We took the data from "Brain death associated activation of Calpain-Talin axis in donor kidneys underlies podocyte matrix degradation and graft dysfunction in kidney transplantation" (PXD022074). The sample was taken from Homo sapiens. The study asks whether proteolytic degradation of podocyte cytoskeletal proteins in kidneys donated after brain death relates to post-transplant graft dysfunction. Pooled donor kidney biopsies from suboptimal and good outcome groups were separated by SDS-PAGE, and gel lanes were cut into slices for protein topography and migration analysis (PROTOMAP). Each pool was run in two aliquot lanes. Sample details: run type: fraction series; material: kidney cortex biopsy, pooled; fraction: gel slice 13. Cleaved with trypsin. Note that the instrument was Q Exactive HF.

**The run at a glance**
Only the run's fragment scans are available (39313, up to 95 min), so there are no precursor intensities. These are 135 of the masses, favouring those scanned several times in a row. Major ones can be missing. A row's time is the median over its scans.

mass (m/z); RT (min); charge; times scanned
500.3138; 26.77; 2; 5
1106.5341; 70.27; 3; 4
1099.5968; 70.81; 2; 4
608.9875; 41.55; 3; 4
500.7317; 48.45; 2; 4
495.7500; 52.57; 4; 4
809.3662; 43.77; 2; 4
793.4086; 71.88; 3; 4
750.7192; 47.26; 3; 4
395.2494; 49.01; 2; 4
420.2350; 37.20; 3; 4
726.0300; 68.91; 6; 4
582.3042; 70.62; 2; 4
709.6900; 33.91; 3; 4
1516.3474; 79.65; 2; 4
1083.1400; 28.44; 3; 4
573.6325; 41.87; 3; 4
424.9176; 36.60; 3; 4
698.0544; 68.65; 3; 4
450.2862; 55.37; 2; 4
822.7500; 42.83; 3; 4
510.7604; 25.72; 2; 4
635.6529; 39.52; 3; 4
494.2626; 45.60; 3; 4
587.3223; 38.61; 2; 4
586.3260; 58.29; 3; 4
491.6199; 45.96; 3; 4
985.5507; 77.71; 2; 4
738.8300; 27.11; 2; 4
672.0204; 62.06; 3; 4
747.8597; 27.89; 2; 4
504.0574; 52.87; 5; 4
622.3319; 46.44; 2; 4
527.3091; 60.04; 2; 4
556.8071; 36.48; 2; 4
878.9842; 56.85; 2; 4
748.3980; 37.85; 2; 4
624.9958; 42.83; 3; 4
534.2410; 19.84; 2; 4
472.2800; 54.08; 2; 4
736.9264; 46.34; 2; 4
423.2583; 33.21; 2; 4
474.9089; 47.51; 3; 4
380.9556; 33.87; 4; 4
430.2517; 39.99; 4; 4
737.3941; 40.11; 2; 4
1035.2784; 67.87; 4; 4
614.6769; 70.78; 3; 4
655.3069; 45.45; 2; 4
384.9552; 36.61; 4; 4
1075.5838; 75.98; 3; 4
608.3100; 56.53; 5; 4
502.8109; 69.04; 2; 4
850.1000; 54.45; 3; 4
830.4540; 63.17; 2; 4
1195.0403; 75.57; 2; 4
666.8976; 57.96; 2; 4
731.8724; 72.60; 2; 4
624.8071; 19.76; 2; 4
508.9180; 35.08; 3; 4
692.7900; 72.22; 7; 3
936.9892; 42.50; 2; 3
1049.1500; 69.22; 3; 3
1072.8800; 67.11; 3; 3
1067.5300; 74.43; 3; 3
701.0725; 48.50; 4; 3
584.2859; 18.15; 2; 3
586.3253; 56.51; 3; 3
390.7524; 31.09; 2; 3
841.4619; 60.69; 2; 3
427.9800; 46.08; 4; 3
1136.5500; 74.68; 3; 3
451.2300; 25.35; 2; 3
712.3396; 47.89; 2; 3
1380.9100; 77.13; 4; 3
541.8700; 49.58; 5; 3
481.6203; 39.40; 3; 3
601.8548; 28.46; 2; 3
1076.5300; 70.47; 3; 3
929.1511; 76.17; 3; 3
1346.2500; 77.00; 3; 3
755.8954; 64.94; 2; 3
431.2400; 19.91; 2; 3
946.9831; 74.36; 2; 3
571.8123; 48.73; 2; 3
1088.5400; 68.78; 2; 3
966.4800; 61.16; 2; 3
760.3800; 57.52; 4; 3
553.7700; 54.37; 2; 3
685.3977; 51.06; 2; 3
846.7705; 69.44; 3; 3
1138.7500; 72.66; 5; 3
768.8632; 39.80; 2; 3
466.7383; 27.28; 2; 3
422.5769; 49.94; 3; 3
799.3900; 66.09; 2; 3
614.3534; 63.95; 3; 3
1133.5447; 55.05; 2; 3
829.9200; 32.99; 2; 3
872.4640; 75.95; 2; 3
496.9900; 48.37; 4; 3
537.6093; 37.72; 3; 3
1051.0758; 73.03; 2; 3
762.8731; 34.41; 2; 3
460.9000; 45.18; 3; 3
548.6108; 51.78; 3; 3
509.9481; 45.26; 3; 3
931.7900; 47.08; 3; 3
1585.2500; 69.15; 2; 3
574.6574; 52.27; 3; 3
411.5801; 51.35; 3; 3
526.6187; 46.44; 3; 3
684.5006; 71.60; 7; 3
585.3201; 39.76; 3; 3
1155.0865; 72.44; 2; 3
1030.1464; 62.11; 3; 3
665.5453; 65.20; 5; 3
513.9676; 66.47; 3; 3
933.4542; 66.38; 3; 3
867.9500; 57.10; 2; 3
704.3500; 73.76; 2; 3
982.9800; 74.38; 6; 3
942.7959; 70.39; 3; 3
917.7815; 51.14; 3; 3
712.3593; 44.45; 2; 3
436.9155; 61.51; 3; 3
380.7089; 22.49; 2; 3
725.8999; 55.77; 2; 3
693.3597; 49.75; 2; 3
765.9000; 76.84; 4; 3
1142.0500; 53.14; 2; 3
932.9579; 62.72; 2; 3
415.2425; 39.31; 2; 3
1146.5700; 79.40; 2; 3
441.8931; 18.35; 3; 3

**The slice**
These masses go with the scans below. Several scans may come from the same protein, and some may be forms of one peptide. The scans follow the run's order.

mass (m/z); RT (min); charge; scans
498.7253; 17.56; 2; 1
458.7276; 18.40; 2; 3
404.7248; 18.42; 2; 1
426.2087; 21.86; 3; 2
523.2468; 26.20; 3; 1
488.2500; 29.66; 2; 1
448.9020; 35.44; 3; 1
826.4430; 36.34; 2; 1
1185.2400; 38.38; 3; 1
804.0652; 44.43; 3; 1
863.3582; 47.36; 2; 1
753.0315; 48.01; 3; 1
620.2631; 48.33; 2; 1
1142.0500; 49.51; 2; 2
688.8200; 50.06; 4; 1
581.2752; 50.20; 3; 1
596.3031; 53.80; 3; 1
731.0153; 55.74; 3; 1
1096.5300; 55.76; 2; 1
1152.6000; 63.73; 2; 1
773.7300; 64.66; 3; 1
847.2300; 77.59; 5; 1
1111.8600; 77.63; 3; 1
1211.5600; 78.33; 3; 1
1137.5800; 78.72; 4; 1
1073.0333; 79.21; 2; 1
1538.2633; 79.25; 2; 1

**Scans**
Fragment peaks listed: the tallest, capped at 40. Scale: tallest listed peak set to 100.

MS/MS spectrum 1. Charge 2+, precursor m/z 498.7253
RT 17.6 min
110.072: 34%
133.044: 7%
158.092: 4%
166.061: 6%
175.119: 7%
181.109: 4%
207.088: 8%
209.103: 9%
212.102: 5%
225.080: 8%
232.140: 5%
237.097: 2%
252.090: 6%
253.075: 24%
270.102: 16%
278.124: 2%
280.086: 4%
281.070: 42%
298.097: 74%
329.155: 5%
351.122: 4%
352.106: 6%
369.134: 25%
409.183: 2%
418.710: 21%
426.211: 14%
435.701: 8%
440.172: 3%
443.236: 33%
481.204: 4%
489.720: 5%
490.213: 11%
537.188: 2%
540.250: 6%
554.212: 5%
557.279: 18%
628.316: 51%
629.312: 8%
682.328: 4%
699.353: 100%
First choice: C(cam)HAANPNGR (very high, 99%)
From: Fibrinogen beta chain (FGB, P02675)
Identified fragments:
- H immonium, 110.072
- a1, 133.044
- y1-17, 158.092
- y1, 175.119
- int. HA-28, 181.109
- int. HA, 209.103
- int. NP, 212.102
- y2, 232.140
- a2, 270.102
- b2-18, 280.086
- b2, 298.097
- y3-17, 329.155
- b3-18, 351.122
- b3, 369.134
- y8^2, 418.710
- y4-17, 426.211
- b4, 440.172
- y4, 443.236
- prec-18^2, 489.720
- prec-17^2, 490.213
- b5-17, 537.188
- y5-17, 540.250
- b5, 554.212
- y5, 557.279
- y6, 628.316
- y7-17, 682.328
- y7, 699.353

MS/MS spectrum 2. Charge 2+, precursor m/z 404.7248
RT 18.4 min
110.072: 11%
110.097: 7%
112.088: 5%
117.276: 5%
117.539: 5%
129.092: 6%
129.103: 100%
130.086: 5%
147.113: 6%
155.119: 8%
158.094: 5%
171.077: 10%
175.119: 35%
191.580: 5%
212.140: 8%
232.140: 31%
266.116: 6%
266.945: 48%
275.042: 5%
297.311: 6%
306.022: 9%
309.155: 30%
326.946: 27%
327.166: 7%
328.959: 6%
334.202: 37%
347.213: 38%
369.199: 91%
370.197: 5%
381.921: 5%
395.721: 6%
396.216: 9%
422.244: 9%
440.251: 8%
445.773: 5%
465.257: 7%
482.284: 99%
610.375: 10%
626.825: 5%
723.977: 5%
First choice: TPQIHGR (high, 90%)
From: Cell adhesion molecule CEACAM20 (CEACAM20, Q6UY09)
Identified fragments:
- H immonium, 110.072
- R-17 immonium, 112.088
- y1-17, 158.094
- y1, 175.119
- y2, 232.140
- b3-18, 309.155
- b3, 327.166
- y3, 369.199
- prec-18^2, 395.721
- prec-17^2, 396.216
- b4-18, 422.244
- b4, 440.251
- y4-17, 465.257
- y4, 482.284

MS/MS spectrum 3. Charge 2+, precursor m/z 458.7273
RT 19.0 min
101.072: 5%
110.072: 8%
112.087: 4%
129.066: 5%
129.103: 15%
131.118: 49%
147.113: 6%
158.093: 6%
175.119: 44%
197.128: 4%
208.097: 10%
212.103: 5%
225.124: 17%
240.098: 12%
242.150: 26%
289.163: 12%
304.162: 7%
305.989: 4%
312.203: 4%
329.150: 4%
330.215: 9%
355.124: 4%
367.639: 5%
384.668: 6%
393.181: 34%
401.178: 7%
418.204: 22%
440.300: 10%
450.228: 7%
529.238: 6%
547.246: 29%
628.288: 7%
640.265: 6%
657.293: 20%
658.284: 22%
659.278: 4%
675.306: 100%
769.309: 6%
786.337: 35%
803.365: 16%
First choice: LQQENER (very high, 99%)
From: cAMP-dependent protein kinase type II-beta regulatory subunit (PRKAR2B, P31323)
Identified fragments:
- Q immonium, 101.072
- R-17 immonium, 112.087
- y1-17, 158.093
- y1, 175.119
- b2-17, 225.124
- b2, 242.150
- y2, 304.162
- y5-18^2, 329.150
- y6-18^2, 393.181
- y3-17, 401.178
- y3, 418.204
- y4-18, 529.238
- y4, 547.246
- y5-18, 657.293
- y5-17, 658.284
- y5, 675.306
- y6-17, 786.337
- y6, 803.365

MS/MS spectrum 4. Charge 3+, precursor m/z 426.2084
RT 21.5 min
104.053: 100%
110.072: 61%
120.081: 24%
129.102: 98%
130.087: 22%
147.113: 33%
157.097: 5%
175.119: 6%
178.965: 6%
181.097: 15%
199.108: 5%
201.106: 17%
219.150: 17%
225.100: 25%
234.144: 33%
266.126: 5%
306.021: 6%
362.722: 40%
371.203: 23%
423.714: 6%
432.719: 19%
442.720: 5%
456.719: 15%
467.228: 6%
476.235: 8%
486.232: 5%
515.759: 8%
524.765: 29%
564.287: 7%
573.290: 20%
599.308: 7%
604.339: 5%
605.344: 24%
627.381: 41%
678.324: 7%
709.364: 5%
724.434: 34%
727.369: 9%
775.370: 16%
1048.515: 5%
First choice: MPPSHQLDHSK (very high, 99%)
From: Rho GTPase-activating protein 1 (ARHGAP1, Q07960)
Identified fragments:
- M immonium, 104.053
- H immonium, 110.072
- y1-18, 129.102
- y1-17, 130.087
- y1, 147.113
- a2, 201.106
- int. SH, 225.100
- y2, 234.144
- int. HQ, 266.126
- y3, 371.203
- y7-18^2, 423.714
- y7^2, 432.719
- y8-18^2, 467.228
- y8^2, 476.235
- y4, 486.232
- y9-18^2, 515.759
- y9^2, 524.765
- y10-18^2, 564.287
- y10^2, 573.290
- y5, 599.308
- y6-18, 709.364
- y6, 727.369
- y9, 1048.515

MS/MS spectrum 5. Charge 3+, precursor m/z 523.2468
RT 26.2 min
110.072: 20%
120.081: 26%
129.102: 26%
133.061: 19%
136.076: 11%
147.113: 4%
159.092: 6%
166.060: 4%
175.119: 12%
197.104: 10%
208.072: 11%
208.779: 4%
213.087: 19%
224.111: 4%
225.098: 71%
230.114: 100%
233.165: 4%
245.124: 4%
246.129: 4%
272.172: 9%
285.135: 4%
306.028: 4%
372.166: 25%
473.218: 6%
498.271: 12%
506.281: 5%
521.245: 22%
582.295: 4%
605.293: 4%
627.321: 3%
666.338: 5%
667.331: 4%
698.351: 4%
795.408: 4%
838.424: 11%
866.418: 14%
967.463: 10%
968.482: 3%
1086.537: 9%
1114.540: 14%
First choice: SHFTPNSRNPAEPN (very high, 99%)
From: Homogentisate 1,2-dioxygenase (HGD, Q93099)
Identified fragments:
- H immonium, 110.072
- F immonium, 120.081
- y1, 133.061
- a2, 197.104
- y2-17, 213.087
- b2, 225.098
- y2, 230.114
- int. HF, 285.135
- b3, 372.166
- b4, 473.218
- b9^2, 521.245
- b11^2, 605.293
- y8-18, 866.418

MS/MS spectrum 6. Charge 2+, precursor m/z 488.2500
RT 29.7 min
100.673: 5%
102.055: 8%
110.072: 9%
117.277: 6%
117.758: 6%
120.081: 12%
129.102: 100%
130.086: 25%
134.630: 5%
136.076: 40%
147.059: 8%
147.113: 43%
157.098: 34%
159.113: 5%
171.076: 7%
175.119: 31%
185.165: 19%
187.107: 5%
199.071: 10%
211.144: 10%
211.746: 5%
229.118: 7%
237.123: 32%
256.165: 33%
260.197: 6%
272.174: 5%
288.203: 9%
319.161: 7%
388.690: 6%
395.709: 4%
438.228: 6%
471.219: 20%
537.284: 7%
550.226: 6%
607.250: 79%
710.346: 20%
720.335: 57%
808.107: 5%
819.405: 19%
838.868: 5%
First choice: no peptide assigned

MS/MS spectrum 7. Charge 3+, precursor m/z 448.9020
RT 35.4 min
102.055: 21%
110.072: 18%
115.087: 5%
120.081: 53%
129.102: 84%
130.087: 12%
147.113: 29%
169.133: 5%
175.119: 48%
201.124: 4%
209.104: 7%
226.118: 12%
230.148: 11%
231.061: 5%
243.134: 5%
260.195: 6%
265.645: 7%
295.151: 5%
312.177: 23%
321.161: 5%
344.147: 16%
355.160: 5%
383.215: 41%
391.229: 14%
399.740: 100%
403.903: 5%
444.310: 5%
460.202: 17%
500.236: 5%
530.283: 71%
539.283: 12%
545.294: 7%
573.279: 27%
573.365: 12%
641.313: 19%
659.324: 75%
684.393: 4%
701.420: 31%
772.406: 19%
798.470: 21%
First choice: TKDDIIEFAHR (very high, 99%)
From: Protein disulfide-isomerase TMX3 (TMX3, Q96JJ7)
Identified fragments:
- E immonium, 102.055
- H immonium, 110.072
- F immonium, 120.081
- y1, 175.119
- int. AH, 209.104
- b2, 230.148
- int. DD, 231.061
- int. IE, 243.134
- y4^2, 265.645
- y2-17, 295.151
- y2, 312.177
- y5-18^2, 321.161
- int. DDI, 344.147
- y3, 383.215
- b4, 460.202
- y4, 530.283
- y5-18, 641.313
- y5, 659.324
- y6, 772.406

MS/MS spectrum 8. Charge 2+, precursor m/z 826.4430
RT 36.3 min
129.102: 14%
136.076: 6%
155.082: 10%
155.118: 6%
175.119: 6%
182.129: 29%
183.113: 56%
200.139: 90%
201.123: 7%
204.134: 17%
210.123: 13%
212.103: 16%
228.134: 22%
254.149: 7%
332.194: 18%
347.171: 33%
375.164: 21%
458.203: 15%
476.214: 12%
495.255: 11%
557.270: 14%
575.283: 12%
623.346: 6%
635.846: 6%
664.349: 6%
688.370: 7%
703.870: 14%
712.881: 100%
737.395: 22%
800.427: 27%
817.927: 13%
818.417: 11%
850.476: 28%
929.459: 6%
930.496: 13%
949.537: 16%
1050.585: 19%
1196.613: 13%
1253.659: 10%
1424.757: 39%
First choice: QVPGGYTVINKYQGK (very high, 99%)
From: Homogentisate 1,2-dioxygenase (HGD, Q93099)
Identified fragments:
- y1-18, 129.102
- Y immonium, 136.076
- int. PG, 155.082
- int. TV-18, 183.113
- a2, 200.139
- int. TV, 201.123
- y2, 204.134
- b2-18, 210.123
- int. PGG, 212.103
- b2, 228.134
- int. VPG, 254.149
- y3, 332.194
- int. PGGY, 375.164
- int. PGGYT, 476.214
- y4, 495.255
- int. PGGYTV, 575.283
- y5, 623.346
- y11^2, 635.846
- y12^2, 664.349
- y13-18^2, 703.870
- y13^2, 712.881
- y6, 737.395
- prec-17^2, 817.927
- y7, 850.476
- y8, 949.537
- y9, 1050.585
- y10-17, 1196.613
- y11-17, 1253.659
- y13, 1424.757

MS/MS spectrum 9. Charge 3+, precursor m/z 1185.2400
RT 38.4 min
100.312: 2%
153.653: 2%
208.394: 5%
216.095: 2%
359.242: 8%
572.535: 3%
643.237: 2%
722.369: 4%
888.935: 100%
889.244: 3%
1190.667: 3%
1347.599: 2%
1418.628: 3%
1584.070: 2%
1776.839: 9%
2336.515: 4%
First choice: not identified

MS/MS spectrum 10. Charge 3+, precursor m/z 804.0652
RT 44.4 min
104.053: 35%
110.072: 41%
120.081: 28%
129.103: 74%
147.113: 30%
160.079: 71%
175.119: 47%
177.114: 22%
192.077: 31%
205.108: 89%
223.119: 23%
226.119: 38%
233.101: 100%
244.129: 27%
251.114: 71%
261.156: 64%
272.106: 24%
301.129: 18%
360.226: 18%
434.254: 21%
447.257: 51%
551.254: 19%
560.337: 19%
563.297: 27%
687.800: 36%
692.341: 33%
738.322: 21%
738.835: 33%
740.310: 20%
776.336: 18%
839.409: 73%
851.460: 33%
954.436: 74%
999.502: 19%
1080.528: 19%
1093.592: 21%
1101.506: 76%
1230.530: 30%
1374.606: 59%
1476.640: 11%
First choice: (ac)-AHYGGFTVQNEANKYQISVNK (very low, 35%)
From: Fibrinogen beta chain (FGB, P02675), if the peptide is right
Identified fragments:
- H immonium, 110.072
- F immonium, 120.081
- y1-18, 129.103
- y1, 147.113
- a2, 223.119
- b2-18, 233.101
- y2-17, 244.129
- b2, 251.114
- y2, 261.156
- y3, 360.226
- y4, 447.257
- y5, 560.337
- b7, 776.336
- y7, 851.460
- y19^2, 1080.528
- y9, 1093.592

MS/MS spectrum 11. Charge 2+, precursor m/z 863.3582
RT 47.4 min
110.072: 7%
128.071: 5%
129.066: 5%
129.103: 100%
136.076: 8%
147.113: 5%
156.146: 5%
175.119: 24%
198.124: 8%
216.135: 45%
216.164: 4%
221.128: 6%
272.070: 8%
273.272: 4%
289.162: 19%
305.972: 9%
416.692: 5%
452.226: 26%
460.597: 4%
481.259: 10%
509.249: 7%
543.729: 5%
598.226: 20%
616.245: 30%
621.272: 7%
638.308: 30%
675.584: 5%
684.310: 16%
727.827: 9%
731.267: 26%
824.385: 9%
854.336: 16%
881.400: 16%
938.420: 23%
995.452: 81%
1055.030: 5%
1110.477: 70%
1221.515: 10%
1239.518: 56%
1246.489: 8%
First choice: (pyro)-QC(cam)SKEDGGGWWYNR (very high, 99%)
From: Fibrinogen beta chain (FGB, P02675)
Identified fragments:
- Y immonium, 136.076
- y1, 175.119
- int. SK-18, 198.124
- int. SK, 216.135
- b2, 272.070
- y2, 289.162
- y3, 452.226
- b5-18, 598.226
- b5, 616.245
- y4, 638.308
- y11^2, 684.310
- y12^2, 727.827
- b6, 731.267
- y5, 824.385
- y6, 881.400
- y7, 938.420
- y8, 995.452
- y9, 1110.477
- y10-18, 1221.515
- y10, 1239.518

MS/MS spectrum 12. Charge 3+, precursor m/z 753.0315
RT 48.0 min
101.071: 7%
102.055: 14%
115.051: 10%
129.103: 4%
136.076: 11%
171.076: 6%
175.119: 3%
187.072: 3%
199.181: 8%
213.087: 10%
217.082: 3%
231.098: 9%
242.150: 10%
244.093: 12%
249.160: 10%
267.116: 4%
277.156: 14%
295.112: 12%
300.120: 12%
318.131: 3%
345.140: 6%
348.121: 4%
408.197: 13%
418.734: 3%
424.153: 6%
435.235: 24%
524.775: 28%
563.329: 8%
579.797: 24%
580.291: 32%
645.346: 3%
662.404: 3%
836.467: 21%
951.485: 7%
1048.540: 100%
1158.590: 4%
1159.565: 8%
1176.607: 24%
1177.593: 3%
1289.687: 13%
First choice: GGETSEMYLIQPDSSVKPYR (very high, 99%)
From: Fibrinogen beta chain (FGB, P02675)
Identified fragments:
- Q immonium, 101.071
- E immonium, 102.055
- b2, 115.051
- Y immonium, 136.076
- y1, 175.119
- int. GE, 187.072
- int. PD, 213.087
- int. SE, 217.082
- int. ET, 231.098
- int. IQ, 242.150
- b3, 244.093
- int. YL-28, 249.160
- int. MY-28, 267.116
- int. YL, 277.156
- int. MY, 295.112
- int. PDS, 300.120
- int. ETS, 318.131
- b4, 345.140
- int. SEM, 348.121
- int. MYL, 408.197
- y7^2, 418.734
- int. EMY, 424.153
- y3, 435.235
- y9^2, 524.775
- y4, 563.329
- y10-18^2, 579.797
- y10-17^2, 580.291
- y11^2, 645.346
- y5, 662.404
- y7, 836.467
- y8, 951.485
- y9, 1048.540
- y10-18, 1158.590
- y10-17, 1159.565
- y10, 1176.607
- y11, 1289.687

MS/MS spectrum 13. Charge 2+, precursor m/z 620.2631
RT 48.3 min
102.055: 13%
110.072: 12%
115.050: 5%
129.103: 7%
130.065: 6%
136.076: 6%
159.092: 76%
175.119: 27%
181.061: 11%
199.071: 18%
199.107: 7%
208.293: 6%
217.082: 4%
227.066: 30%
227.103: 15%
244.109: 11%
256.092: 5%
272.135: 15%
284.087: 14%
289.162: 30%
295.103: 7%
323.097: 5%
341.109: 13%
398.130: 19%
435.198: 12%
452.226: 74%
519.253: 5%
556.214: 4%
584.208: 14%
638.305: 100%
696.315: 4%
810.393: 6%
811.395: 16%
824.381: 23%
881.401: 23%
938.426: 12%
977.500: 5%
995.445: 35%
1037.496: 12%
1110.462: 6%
Relative to scan 11, this peptide measures about 486.19 Da lighter. The peaks in common include scan 11's y2, y3, y4, y5, y6, y7, y8 and y9.
First choice: EDGGGWWYNR (very high, 99%)
From: Fibrinogen beta chain (FGB, P02675)
Identified fragments:
- a1, 102.055
- int. GG, 115.050
- Y immonium, 136.076
- W immonium, 159.092
- y1, 175.119
- a2, 217.082
- b2-18, 227.066
- int. GW, 244.109
- y2-17, 272.135
- b3-18, 284.087
- y2, 289.162
- b4-18, 341.109
- b5-18, 398.130
- y3-17, 435.198
- y3, 452.226
- b6-18, 584.208
- y4, 638.305
- y5, 824.381
- y6, 881.401
- y7, 938.426
- y8, 995.445
- y9, 1110.462

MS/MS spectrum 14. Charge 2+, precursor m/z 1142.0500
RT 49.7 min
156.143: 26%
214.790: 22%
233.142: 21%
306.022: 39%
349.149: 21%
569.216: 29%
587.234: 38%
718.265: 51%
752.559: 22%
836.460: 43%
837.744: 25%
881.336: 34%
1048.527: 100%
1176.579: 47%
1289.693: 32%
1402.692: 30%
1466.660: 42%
First choice: (+26)-GGETSEMYLIQPDSSVKPYR (low, 40%)
From: Fibrinogen beta chain (FGB, P02675), if the peptide is right
Identified fragments:
- b6-18, 569.216
- b6, 587.234
- b7, 718.265
- y7, 836.460
- b8, 881.336
- y9, 1048.527
- y10, 1176.579
- y11, 1289.693

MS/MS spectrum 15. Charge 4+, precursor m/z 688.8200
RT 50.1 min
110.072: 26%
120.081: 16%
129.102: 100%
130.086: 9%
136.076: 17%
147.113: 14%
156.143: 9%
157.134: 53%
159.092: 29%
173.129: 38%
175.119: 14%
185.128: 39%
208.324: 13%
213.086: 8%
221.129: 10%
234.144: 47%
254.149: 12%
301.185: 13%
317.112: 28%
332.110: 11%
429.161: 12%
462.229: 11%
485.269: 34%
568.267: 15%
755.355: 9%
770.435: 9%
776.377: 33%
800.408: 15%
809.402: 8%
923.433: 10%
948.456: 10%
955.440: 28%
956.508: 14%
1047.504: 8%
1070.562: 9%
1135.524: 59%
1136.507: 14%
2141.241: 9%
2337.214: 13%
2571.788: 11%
First choice: LASIDEKNWPSDEMPDFPKSDDSK at M+1 (high, 85%) or LASIDEKN(deam)WPSDEMPDFPKSDDSK (very low, 5%)
The extra dalton could be deamidation or an isotope peak.
From: Rho GTPase-activating protein 1 (ARHGAP1, Q07960)
Identified fragments (first sequence):
- F immonium, 120.081
- y1-18, 129.102
- y1-17, 130.086
- y1, 147.113
- a2, 157.134
- W immonium, 159.092
- b2, 185.128
- int. PD, 213.086
- y2, 234.144
- b3-18, 254.149
- int. SDE, 332.110
- int. PSDE, 429.161
- y8^2, 462.229
- y10^2, 568.267
- y7, 776.377
- y10, 1135.524

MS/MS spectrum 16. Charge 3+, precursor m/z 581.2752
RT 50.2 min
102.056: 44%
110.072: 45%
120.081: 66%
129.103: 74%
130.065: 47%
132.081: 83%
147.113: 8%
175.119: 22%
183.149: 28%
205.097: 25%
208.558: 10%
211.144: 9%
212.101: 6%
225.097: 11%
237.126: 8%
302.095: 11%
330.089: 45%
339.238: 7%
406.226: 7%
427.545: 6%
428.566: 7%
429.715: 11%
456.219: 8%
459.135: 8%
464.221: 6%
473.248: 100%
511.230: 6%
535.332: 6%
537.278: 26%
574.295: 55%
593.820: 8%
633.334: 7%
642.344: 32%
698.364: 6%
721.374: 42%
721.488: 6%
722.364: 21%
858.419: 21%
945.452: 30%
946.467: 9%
First choice: C(pyrocam)WEPLKSHFTPNSR (moderate, 75%)
From: Homogentisate 1,2-dioxygenase (HGD, Q93099), if the peptide is right
Identified fragments:
- E immonium, 102.056
- H immonium, 110.072
- F immonium, 120.081
- y1, 175.119
- int. PL-28, 183.149
- int. PL, 211.144
- int. PN, 212.101
- int. SH, 225.097
- y4^2, 237.126
- a2, 302.095
- b2, 330.089
- int. PLK, 339.238
- y11^3, 428.566
- y7^2, 429.715
- y4-17, 456.219
- b3, 459.135
- y8-18^2, 464.221
- y4, 473.248
- b8^2, 511.230
- y9^2, 537.278
- y5, 574.295
- y10^2, 593.820
- y11-18^2, 633.334
- y11^2, 642.344
- y12-17^2, 698.364
- y6, 721.374
- y7, 858.419
- y8, 945.452

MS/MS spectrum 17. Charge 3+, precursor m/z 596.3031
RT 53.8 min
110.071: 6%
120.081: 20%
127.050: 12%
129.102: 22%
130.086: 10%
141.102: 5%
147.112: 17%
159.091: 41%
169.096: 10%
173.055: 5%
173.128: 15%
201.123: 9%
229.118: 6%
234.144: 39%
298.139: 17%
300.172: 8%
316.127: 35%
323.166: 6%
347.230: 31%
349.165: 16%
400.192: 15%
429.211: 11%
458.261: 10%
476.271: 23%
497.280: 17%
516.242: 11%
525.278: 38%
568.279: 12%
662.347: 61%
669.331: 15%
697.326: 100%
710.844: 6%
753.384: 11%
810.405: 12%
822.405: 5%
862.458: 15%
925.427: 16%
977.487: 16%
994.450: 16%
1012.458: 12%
First choice: GDARPAEIDSLWEISK (very high, 99%)
From: NADH dehydrogenase [ubiquinone] flavoprotein 1, mitochondrial (NDUFV1, P49821)
Identified fragments:
- y1-18, 129.102
- y1-17, 130.086
- int. PA-28, 141.102
- y1, 147.112
- W immonium, 159.091
- int. PA, 169.096
- b2, 173.055
- int. SL-28, 173.128
- int. SL, 201.123
- int. ID, 229.118
- y2, 234.144
- int. PAE, 298.139
- int. WE, 316.127
- y5-17^2, 323.166
- y3, 347.230
- b7^2, 349.165
- b4, 400.192
- int. LWE, 429.211
- y4-18, 458.261
- y4, 476.271
- int. SLWE, 516.242
- b6, 568.279
- y5, 662.347
- a7, 669.331
- b7, 697.326
- b8, 810.405
- y7, 862.458
- b9, 925.427
- y8, 977.487
- b10-18, 994.450
- b10, 1012.458

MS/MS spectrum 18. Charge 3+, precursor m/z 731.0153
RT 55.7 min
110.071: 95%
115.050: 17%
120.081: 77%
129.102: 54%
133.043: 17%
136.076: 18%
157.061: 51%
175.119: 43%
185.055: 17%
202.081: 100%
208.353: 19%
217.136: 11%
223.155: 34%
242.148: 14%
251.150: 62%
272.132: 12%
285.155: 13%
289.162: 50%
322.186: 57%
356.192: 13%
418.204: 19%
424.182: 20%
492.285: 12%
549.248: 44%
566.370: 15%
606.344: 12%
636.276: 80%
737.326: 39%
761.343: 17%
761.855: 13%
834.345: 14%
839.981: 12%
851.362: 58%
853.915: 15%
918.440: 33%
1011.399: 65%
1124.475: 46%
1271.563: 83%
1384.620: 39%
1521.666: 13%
First choice: SNNGLAIHIFLC(cam)NTSMENR (very high, 99%)
From: Homogentisate 1,2-dioxygenase (HGD, Q93099)
Identified fragments:
- H immonium, 110.071
- F immonium, 120.081
- C(cam) immonium, 133.043
- y1, 175.119
- b2-17, 185.055
- b2, 202.081
- int. IH-28, 223.155
- int. GLA, 242.148
- int. IH, 251.150
- y2-17, 272.132
- int. NGL, 285.155
- y2, 289.162
- int. AIH, 322.186
- int. NGLA, 356.192
- y3, 418.204
- y4, 549.248
- y5, 636.276
- y6, 737.326
- y12^2, 761.343
- y7-17, 834.345
- y7, 851.362
- y8, 1011.399
- y9, 1124.475
- y10, 1271.563
- y11, 1384.620
- y12, 1521.666

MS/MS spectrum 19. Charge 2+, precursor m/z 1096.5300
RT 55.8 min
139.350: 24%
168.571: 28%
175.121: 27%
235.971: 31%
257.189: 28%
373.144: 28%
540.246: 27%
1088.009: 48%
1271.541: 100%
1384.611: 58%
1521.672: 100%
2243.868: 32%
First choice: SNNGLAIHIFLC(cam)NTSMENR at M+1 (high, 90%)
From: Homogentisate 1,2-dioxygenase (HGD, Q93099)
Identified fragments:
- y1, 175.121
- b4, 373.144
- b6-17, 540.246
- y10, 1271.541
- y11, 1384.611
- y12, 1521.672

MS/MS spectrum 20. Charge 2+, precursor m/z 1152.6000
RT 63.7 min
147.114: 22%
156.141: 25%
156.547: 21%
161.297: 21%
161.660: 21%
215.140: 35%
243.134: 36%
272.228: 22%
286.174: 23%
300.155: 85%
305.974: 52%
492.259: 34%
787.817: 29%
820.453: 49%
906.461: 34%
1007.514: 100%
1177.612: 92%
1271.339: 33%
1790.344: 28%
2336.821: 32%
First choice: no confident match

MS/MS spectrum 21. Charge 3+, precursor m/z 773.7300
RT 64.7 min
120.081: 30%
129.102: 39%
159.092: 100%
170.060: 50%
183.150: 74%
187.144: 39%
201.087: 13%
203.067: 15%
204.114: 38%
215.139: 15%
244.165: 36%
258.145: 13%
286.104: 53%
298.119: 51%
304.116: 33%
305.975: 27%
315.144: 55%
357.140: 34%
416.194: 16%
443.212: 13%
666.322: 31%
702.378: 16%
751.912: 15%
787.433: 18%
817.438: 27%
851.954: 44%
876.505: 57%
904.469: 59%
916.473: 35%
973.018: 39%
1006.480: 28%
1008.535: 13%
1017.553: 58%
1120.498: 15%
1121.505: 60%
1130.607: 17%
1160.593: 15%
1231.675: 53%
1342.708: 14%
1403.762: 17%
First choice: SDTALEEAVAEVLDHRPIEPK (very high, 99%)
From: Exopolyphosphatase PRUNE1 (PRUNE1, Q86TP1)
Identified fragments:
- y1-18, 129.102
- b2, 203.067
- y2, 244.165
- b3-18, 286.104
- b3, 304.116
- b4-18, 357.140
- int. ALEE, 443.212
- y12^2, 702.378
- y13^2, 751.912
- y14^2, 787.433
- y15^2, 851.954
- y7, 876.505
- y16^2, 916.473
- y17^2, 973.018
- y18^2, 1008.535
- y12, 1403.762

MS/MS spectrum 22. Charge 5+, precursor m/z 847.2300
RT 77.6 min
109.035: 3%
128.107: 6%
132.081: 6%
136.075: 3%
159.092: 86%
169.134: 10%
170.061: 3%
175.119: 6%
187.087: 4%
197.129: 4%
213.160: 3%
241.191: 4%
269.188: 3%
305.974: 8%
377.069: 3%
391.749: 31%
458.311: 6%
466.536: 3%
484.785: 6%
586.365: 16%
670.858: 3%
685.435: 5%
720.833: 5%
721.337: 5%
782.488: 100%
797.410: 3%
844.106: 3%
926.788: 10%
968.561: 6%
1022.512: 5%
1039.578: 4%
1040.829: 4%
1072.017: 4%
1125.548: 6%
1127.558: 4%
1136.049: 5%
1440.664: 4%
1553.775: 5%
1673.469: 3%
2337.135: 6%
First choice: GDARPAEIDSLWEISKQIEGHTIC(cam)ALGDGAAWPVQGLIR at M+2 (moderate, 65%) or GDARPAEIDSLWEISKQ(deam)IEGHTIC(cam)ALGDGAAWPVQGLIR at M+1 (very low, 25%)
The extra dalton could be deamidation or an isotope peak.
From: NADH dehydrogenase [ubiquinone] flavoprotein 1, mitochondrial (NDUFV1, P49821)
Identified fragments (first sequence):
- W immonium, 159.092
- int. PV-28, 169.134
- y1, 175.119
- int. PV, 197.129
- y7^2, 391.749
- y4, 458.311
- y8^2, 484.785
- y5, 586.365
- y6, 685.435
- b13^2, 720.833
- b13^2 isotope, 721.337
- y7, 782.488
- b25^3, 926.788
- y8, 968.561
- b29^3, 1040.829
- b11, 1125.548
- b13, 1440.664
- b14, 1553.775

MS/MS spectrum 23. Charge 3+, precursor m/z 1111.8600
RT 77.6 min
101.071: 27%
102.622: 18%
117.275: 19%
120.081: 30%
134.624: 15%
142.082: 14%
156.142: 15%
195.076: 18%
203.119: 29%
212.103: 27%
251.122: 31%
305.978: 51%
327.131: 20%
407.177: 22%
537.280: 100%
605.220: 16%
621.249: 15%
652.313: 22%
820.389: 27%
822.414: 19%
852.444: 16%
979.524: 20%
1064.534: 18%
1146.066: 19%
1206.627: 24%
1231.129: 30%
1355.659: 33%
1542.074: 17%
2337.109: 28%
First choice: FMQTDPNWANFLYDASSHQVTLLDFGASR at M+2 (very low, 20%) or FMQTDPN(deam)WANFLYDASSHQVTLLDFGASR at M+1 (very low, 15%) or FMQTDPNWAN(deam)FLYDASSHQVTLLDFGASR at M+1 (very low, 15%) or FMQTDPNWANFLYDASSHQ(deam)VTLLDFGASR at M+1 (very low, 10%)
The extra dalton could be deamidation or an isotope peak.
From: Atypical kinase COQ8B, mitochondrial (COQ8B, Q96D53), if the peptide is right
Identified fragments (first sequence):
- Q immonium, 101.071
- F immonium, 120.081
- a2, 251.122
- int. DPN, 327.131
- b3, 407.177
- y5, 537.280
- y6, 652.313
- y9, 979.524

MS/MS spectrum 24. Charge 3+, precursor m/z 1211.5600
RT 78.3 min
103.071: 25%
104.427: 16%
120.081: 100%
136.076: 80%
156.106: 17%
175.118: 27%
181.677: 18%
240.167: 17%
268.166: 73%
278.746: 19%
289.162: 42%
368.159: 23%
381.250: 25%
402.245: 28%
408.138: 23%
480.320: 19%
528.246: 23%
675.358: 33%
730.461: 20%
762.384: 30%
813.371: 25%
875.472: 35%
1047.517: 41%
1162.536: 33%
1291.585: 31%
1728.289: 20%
First choice: EMPAVLVFKDETYFVYDEYEDGDLSSWINR at M+2 (high, 90%)
From: Protein disulfide-isomerase TMX3 (TMX3, Q96JJ7)
Identified fragments:
- F immonium, 120.081
- Y immonium, 136.076
- y1, 175.118
- int. PAV, 268.166
- y2, 289.162
- int. PAVL, 381.250
- y3, 402.245
- int. YDE, 408.138
- b5, 528.246
- y5, 675.358
- y6, 762.384
- y7, 875.472
- y9, 1047.517
- y10, 1162.536
- y11, 1291.585

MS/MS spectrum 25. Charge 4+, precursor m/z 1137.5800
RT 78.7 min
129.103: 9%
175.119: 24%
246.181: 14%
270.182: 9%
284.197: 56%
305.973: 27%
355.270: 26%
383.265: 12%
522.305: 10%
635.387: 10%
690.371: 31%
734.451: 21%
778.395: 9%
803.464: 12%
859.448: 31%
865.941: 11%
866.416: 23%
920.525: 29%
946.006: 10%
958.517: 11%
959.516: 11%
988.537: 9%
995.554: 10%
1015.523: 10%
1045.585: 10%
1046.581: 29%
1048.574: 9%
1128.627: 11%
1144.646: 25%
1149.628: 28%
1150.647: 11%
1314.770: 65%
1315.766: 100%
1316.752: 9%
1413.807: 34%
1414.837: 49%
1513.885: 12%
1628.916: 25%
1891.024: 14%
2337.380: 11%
First choice: NKDNQDKVNELDGIPLILDNC(cam)NISDSNPFLTQWVIYAIR at M+2 (very low, 30%) or N(deam)KDNQDKVNELDGIPLILDNC(cam)NISDSNPFLTQWVIYAIR at M+1 (very low, 5%)
The extra dalton could be deamidation or an isotope peak.
From: Ataxin-10 (ATXN10, Q9UBB4), if the peptide is right
Identified fragments (first sequence):
- y1, 175.119
- y4, 522.305
- y5, 635.387
- y6, 734.451
- y7, 920.525
- y8, 1048.574
- y9, 1149.628

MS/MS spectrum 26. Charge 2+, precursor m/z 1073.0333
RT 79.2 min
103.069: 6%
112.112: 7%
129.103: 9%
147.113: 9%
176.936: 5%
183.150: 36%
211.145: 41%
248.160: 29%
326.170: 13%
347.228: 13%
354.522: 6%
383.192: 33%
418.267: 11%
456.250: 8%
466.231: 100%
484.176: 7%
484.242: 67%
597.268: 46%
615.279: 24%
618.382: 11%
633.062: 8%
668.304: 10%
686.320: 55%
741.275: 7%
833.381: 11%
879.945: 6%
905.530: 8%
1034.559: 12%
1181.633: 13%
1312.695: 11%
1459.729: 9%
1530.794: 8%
First choice: (+26)-IADGTMAFMFESSLSLAVTK (high, 90%)
From: Homogentisate 1,2-dioxygenase (HGD, Q93099)
Identified fragments:
- a1, 112.112
- y1-18, 129.103
- y1, 147.113
- a2, 183.150
- b2, 211.145
- y2, 248.160
- b3, 326.170
- y3, 347.228
- b4, 383.192
- y4, 418.267
- b5-18, 466.231
- b5, 484.242
- b6-18, 597.268
- b6, 615.279
- y6, 618.382
- b7-18, 668.304
- b7, 686.320
- b8, 833.381
- y9, 905.530
- y10, 1034.559
- y11, 1181.633
- y12, 1312.695
- y13, 1459.729
- y14, 1530.794

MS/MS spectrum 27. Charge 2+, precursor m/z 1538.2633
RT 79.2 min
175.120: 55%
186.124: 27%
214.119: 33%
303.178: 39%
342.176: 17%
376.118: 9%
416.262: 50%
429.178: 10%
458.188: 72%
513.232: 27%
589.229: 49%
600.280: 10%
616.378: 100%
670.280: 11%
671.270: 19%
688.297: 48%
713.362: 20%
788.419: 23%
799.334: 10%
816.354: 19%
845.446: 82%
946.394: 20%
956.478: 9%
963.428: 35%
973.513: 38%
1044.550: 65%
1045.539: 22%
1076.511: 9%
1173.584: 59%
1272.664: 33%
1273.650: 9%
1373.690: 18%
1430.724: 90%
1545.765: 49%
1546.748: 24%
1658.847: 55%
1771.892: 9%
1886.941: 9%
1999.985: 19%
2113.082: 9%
First choice: NVEDMVQFINNILDGTVEAQGGDSILQR (very high, 99%)
From: Protein disulfide-isomerase TMX3 (TMX3, Q96JJ7)
Identified fragments:
- y1, 175.120
- a2, 186.124
- b2, 214.119
- y2, 303.178
- int. INN, 342.176
- int. EDM, 376.118
- y3, 416.262
- b4, 458.188
- b5, 589.229
- y5, 616.378
- b6-18, 670.280
- b6-17, 671.270
- b6, 688.297
- y7, 788.419
- b7-17, 799.334
- b7, 816.354
- y8, 845.446
- b8-17, 946.394
- y9-17, 956.478
- b8, 963.428
- y9, 973.513
- y10, 1044.550
- b9, 1076.511
- y11, 1173.584
- y12, 1272.664
- y13, 1373.690
- y14, 1430.724
- y15, 1545.765
- y16, 1658.847
- y17, 1771.892
- y19, 1999.985
- y20, 2113.082

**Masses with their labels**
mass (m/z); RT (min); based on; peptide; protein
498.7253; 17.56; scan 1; C(cam)HAANPNGR; FGB
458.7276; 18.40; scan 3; LQQENER; PRKAR2B
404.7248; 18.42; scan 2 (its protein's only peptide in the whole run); TPQIHGR; CEACAM20 (rests on one peptide)
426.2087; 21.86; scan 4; MPPSHQLDHSK; ARHGAP1
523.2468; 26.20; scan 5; SHFTPNSRNPAEPN; HGD
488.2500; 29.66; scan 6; unlabelled; -
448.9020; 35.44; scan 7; TKDDIIEFAHR; TMX3
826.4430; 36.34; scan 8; QVPGGYTVINKYQGK; HGD
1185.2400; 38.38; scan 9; unlabelled; -
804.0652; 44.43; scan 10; (ac)-AHYGGFTVQNEANKYQISVNK (only a guess); FGB, if the peptide is right
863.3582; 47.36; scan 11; (pyro)-QC(cam)SKEDGGGWWYNR; FGB
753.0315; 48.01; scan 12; GGETSEMYLIQPDSSVKPYR; FGB
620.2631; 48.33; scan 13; EDGGGWWYNR; FGB
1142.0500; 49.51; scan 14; (+26)-GGETSEMYLIQPDSSVKPYR (only a guess); FGB, if the peptide is right
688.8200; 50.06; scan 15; LASIDEKNWPSDEMPDFPKSDDSK at M+1; ARHGAP1
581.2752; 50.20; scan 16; C(pyrocam)WEPLKSHFTPNSR (uncertain); HGD, if the peptide is right
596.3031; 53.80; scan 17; GDARPAEIDSLWEISK; NDUFV1
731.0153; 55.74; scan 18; SNNGLAIHIFLC(cam)NTSMENR; HGD
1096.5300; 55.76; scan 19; SNNGLAIHIFLC(cam)NTSMENR at M+1; HGD
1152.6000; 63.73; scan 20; unlabelled; -
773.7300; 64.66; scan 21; SDTALEEAVAEVLDHRPIEPK; PRUNE1
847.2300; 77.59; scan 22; GDARPAEIDSLWEISKQIEGHTIC(cam)ALGDGAAWPVQGLIR at M+2 (uncertain); NDUFV1
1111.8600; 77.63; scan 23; FMQTDPNWANFLYDASSHQVTLLDFGASR at M+2 (only a guess); COQ8B, if the peptide is right
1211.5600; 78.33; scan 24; EMPAVLVFKDETYFVYDEYEDGDLSSWINR at M+2; TMX3
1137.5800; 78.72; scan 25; NKDNQDKVNELDGIPLILDNC(cam)NISDSNPFLTQWVIYAIR at M+2 (only a guess); ATXN10, if the peptide is right
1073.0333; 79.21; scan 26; (+26)-IADGTMAFMFESSLSLAVTK; HGD
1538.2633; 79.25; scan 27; NVEDMVQFINNILDGTVEAQGGDSILQR; TMX3

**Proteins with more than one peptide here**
- Scans 1, 11, 12 and 13: 4 peptides of Fibrinogen beta chain (FGB, P02675). These scans cover residues 248-267 and 423-445 of its 491 residues. Scans 10 and 14 may belong here too.
- Scans 4 and 15: 2 peptides of Rho GTPase-activating protein 1 (ARHGAP1, Q07960). These scans cover residues 25-48 and 93-103 of its 439 residues.
- Scans 5, 8, 18, 19 and 26: 4 peptides of Homogentisate 1,2-dioxygenase (HGD, Q93099). These scans cover residues 127-145, 238-252, 391-410 and 432-445 of its 445 residues. Scan 16 may belong here too.
- Scans 7, 24 and 27: 3 peptides of Protein disulfide-isomerase TMX3 (TMX3, Q96JJ7). These scans cover residues 118-128, 196-225 and 328-355 of its 454 residues.
- Scans 17 and 22: 2 peptides of NADH dehydrogenase [ubiquinone] flavoprotein 1, mitochondrial (NDUFV1, P49821). These scans cover residues 402-440 of its 464 residues.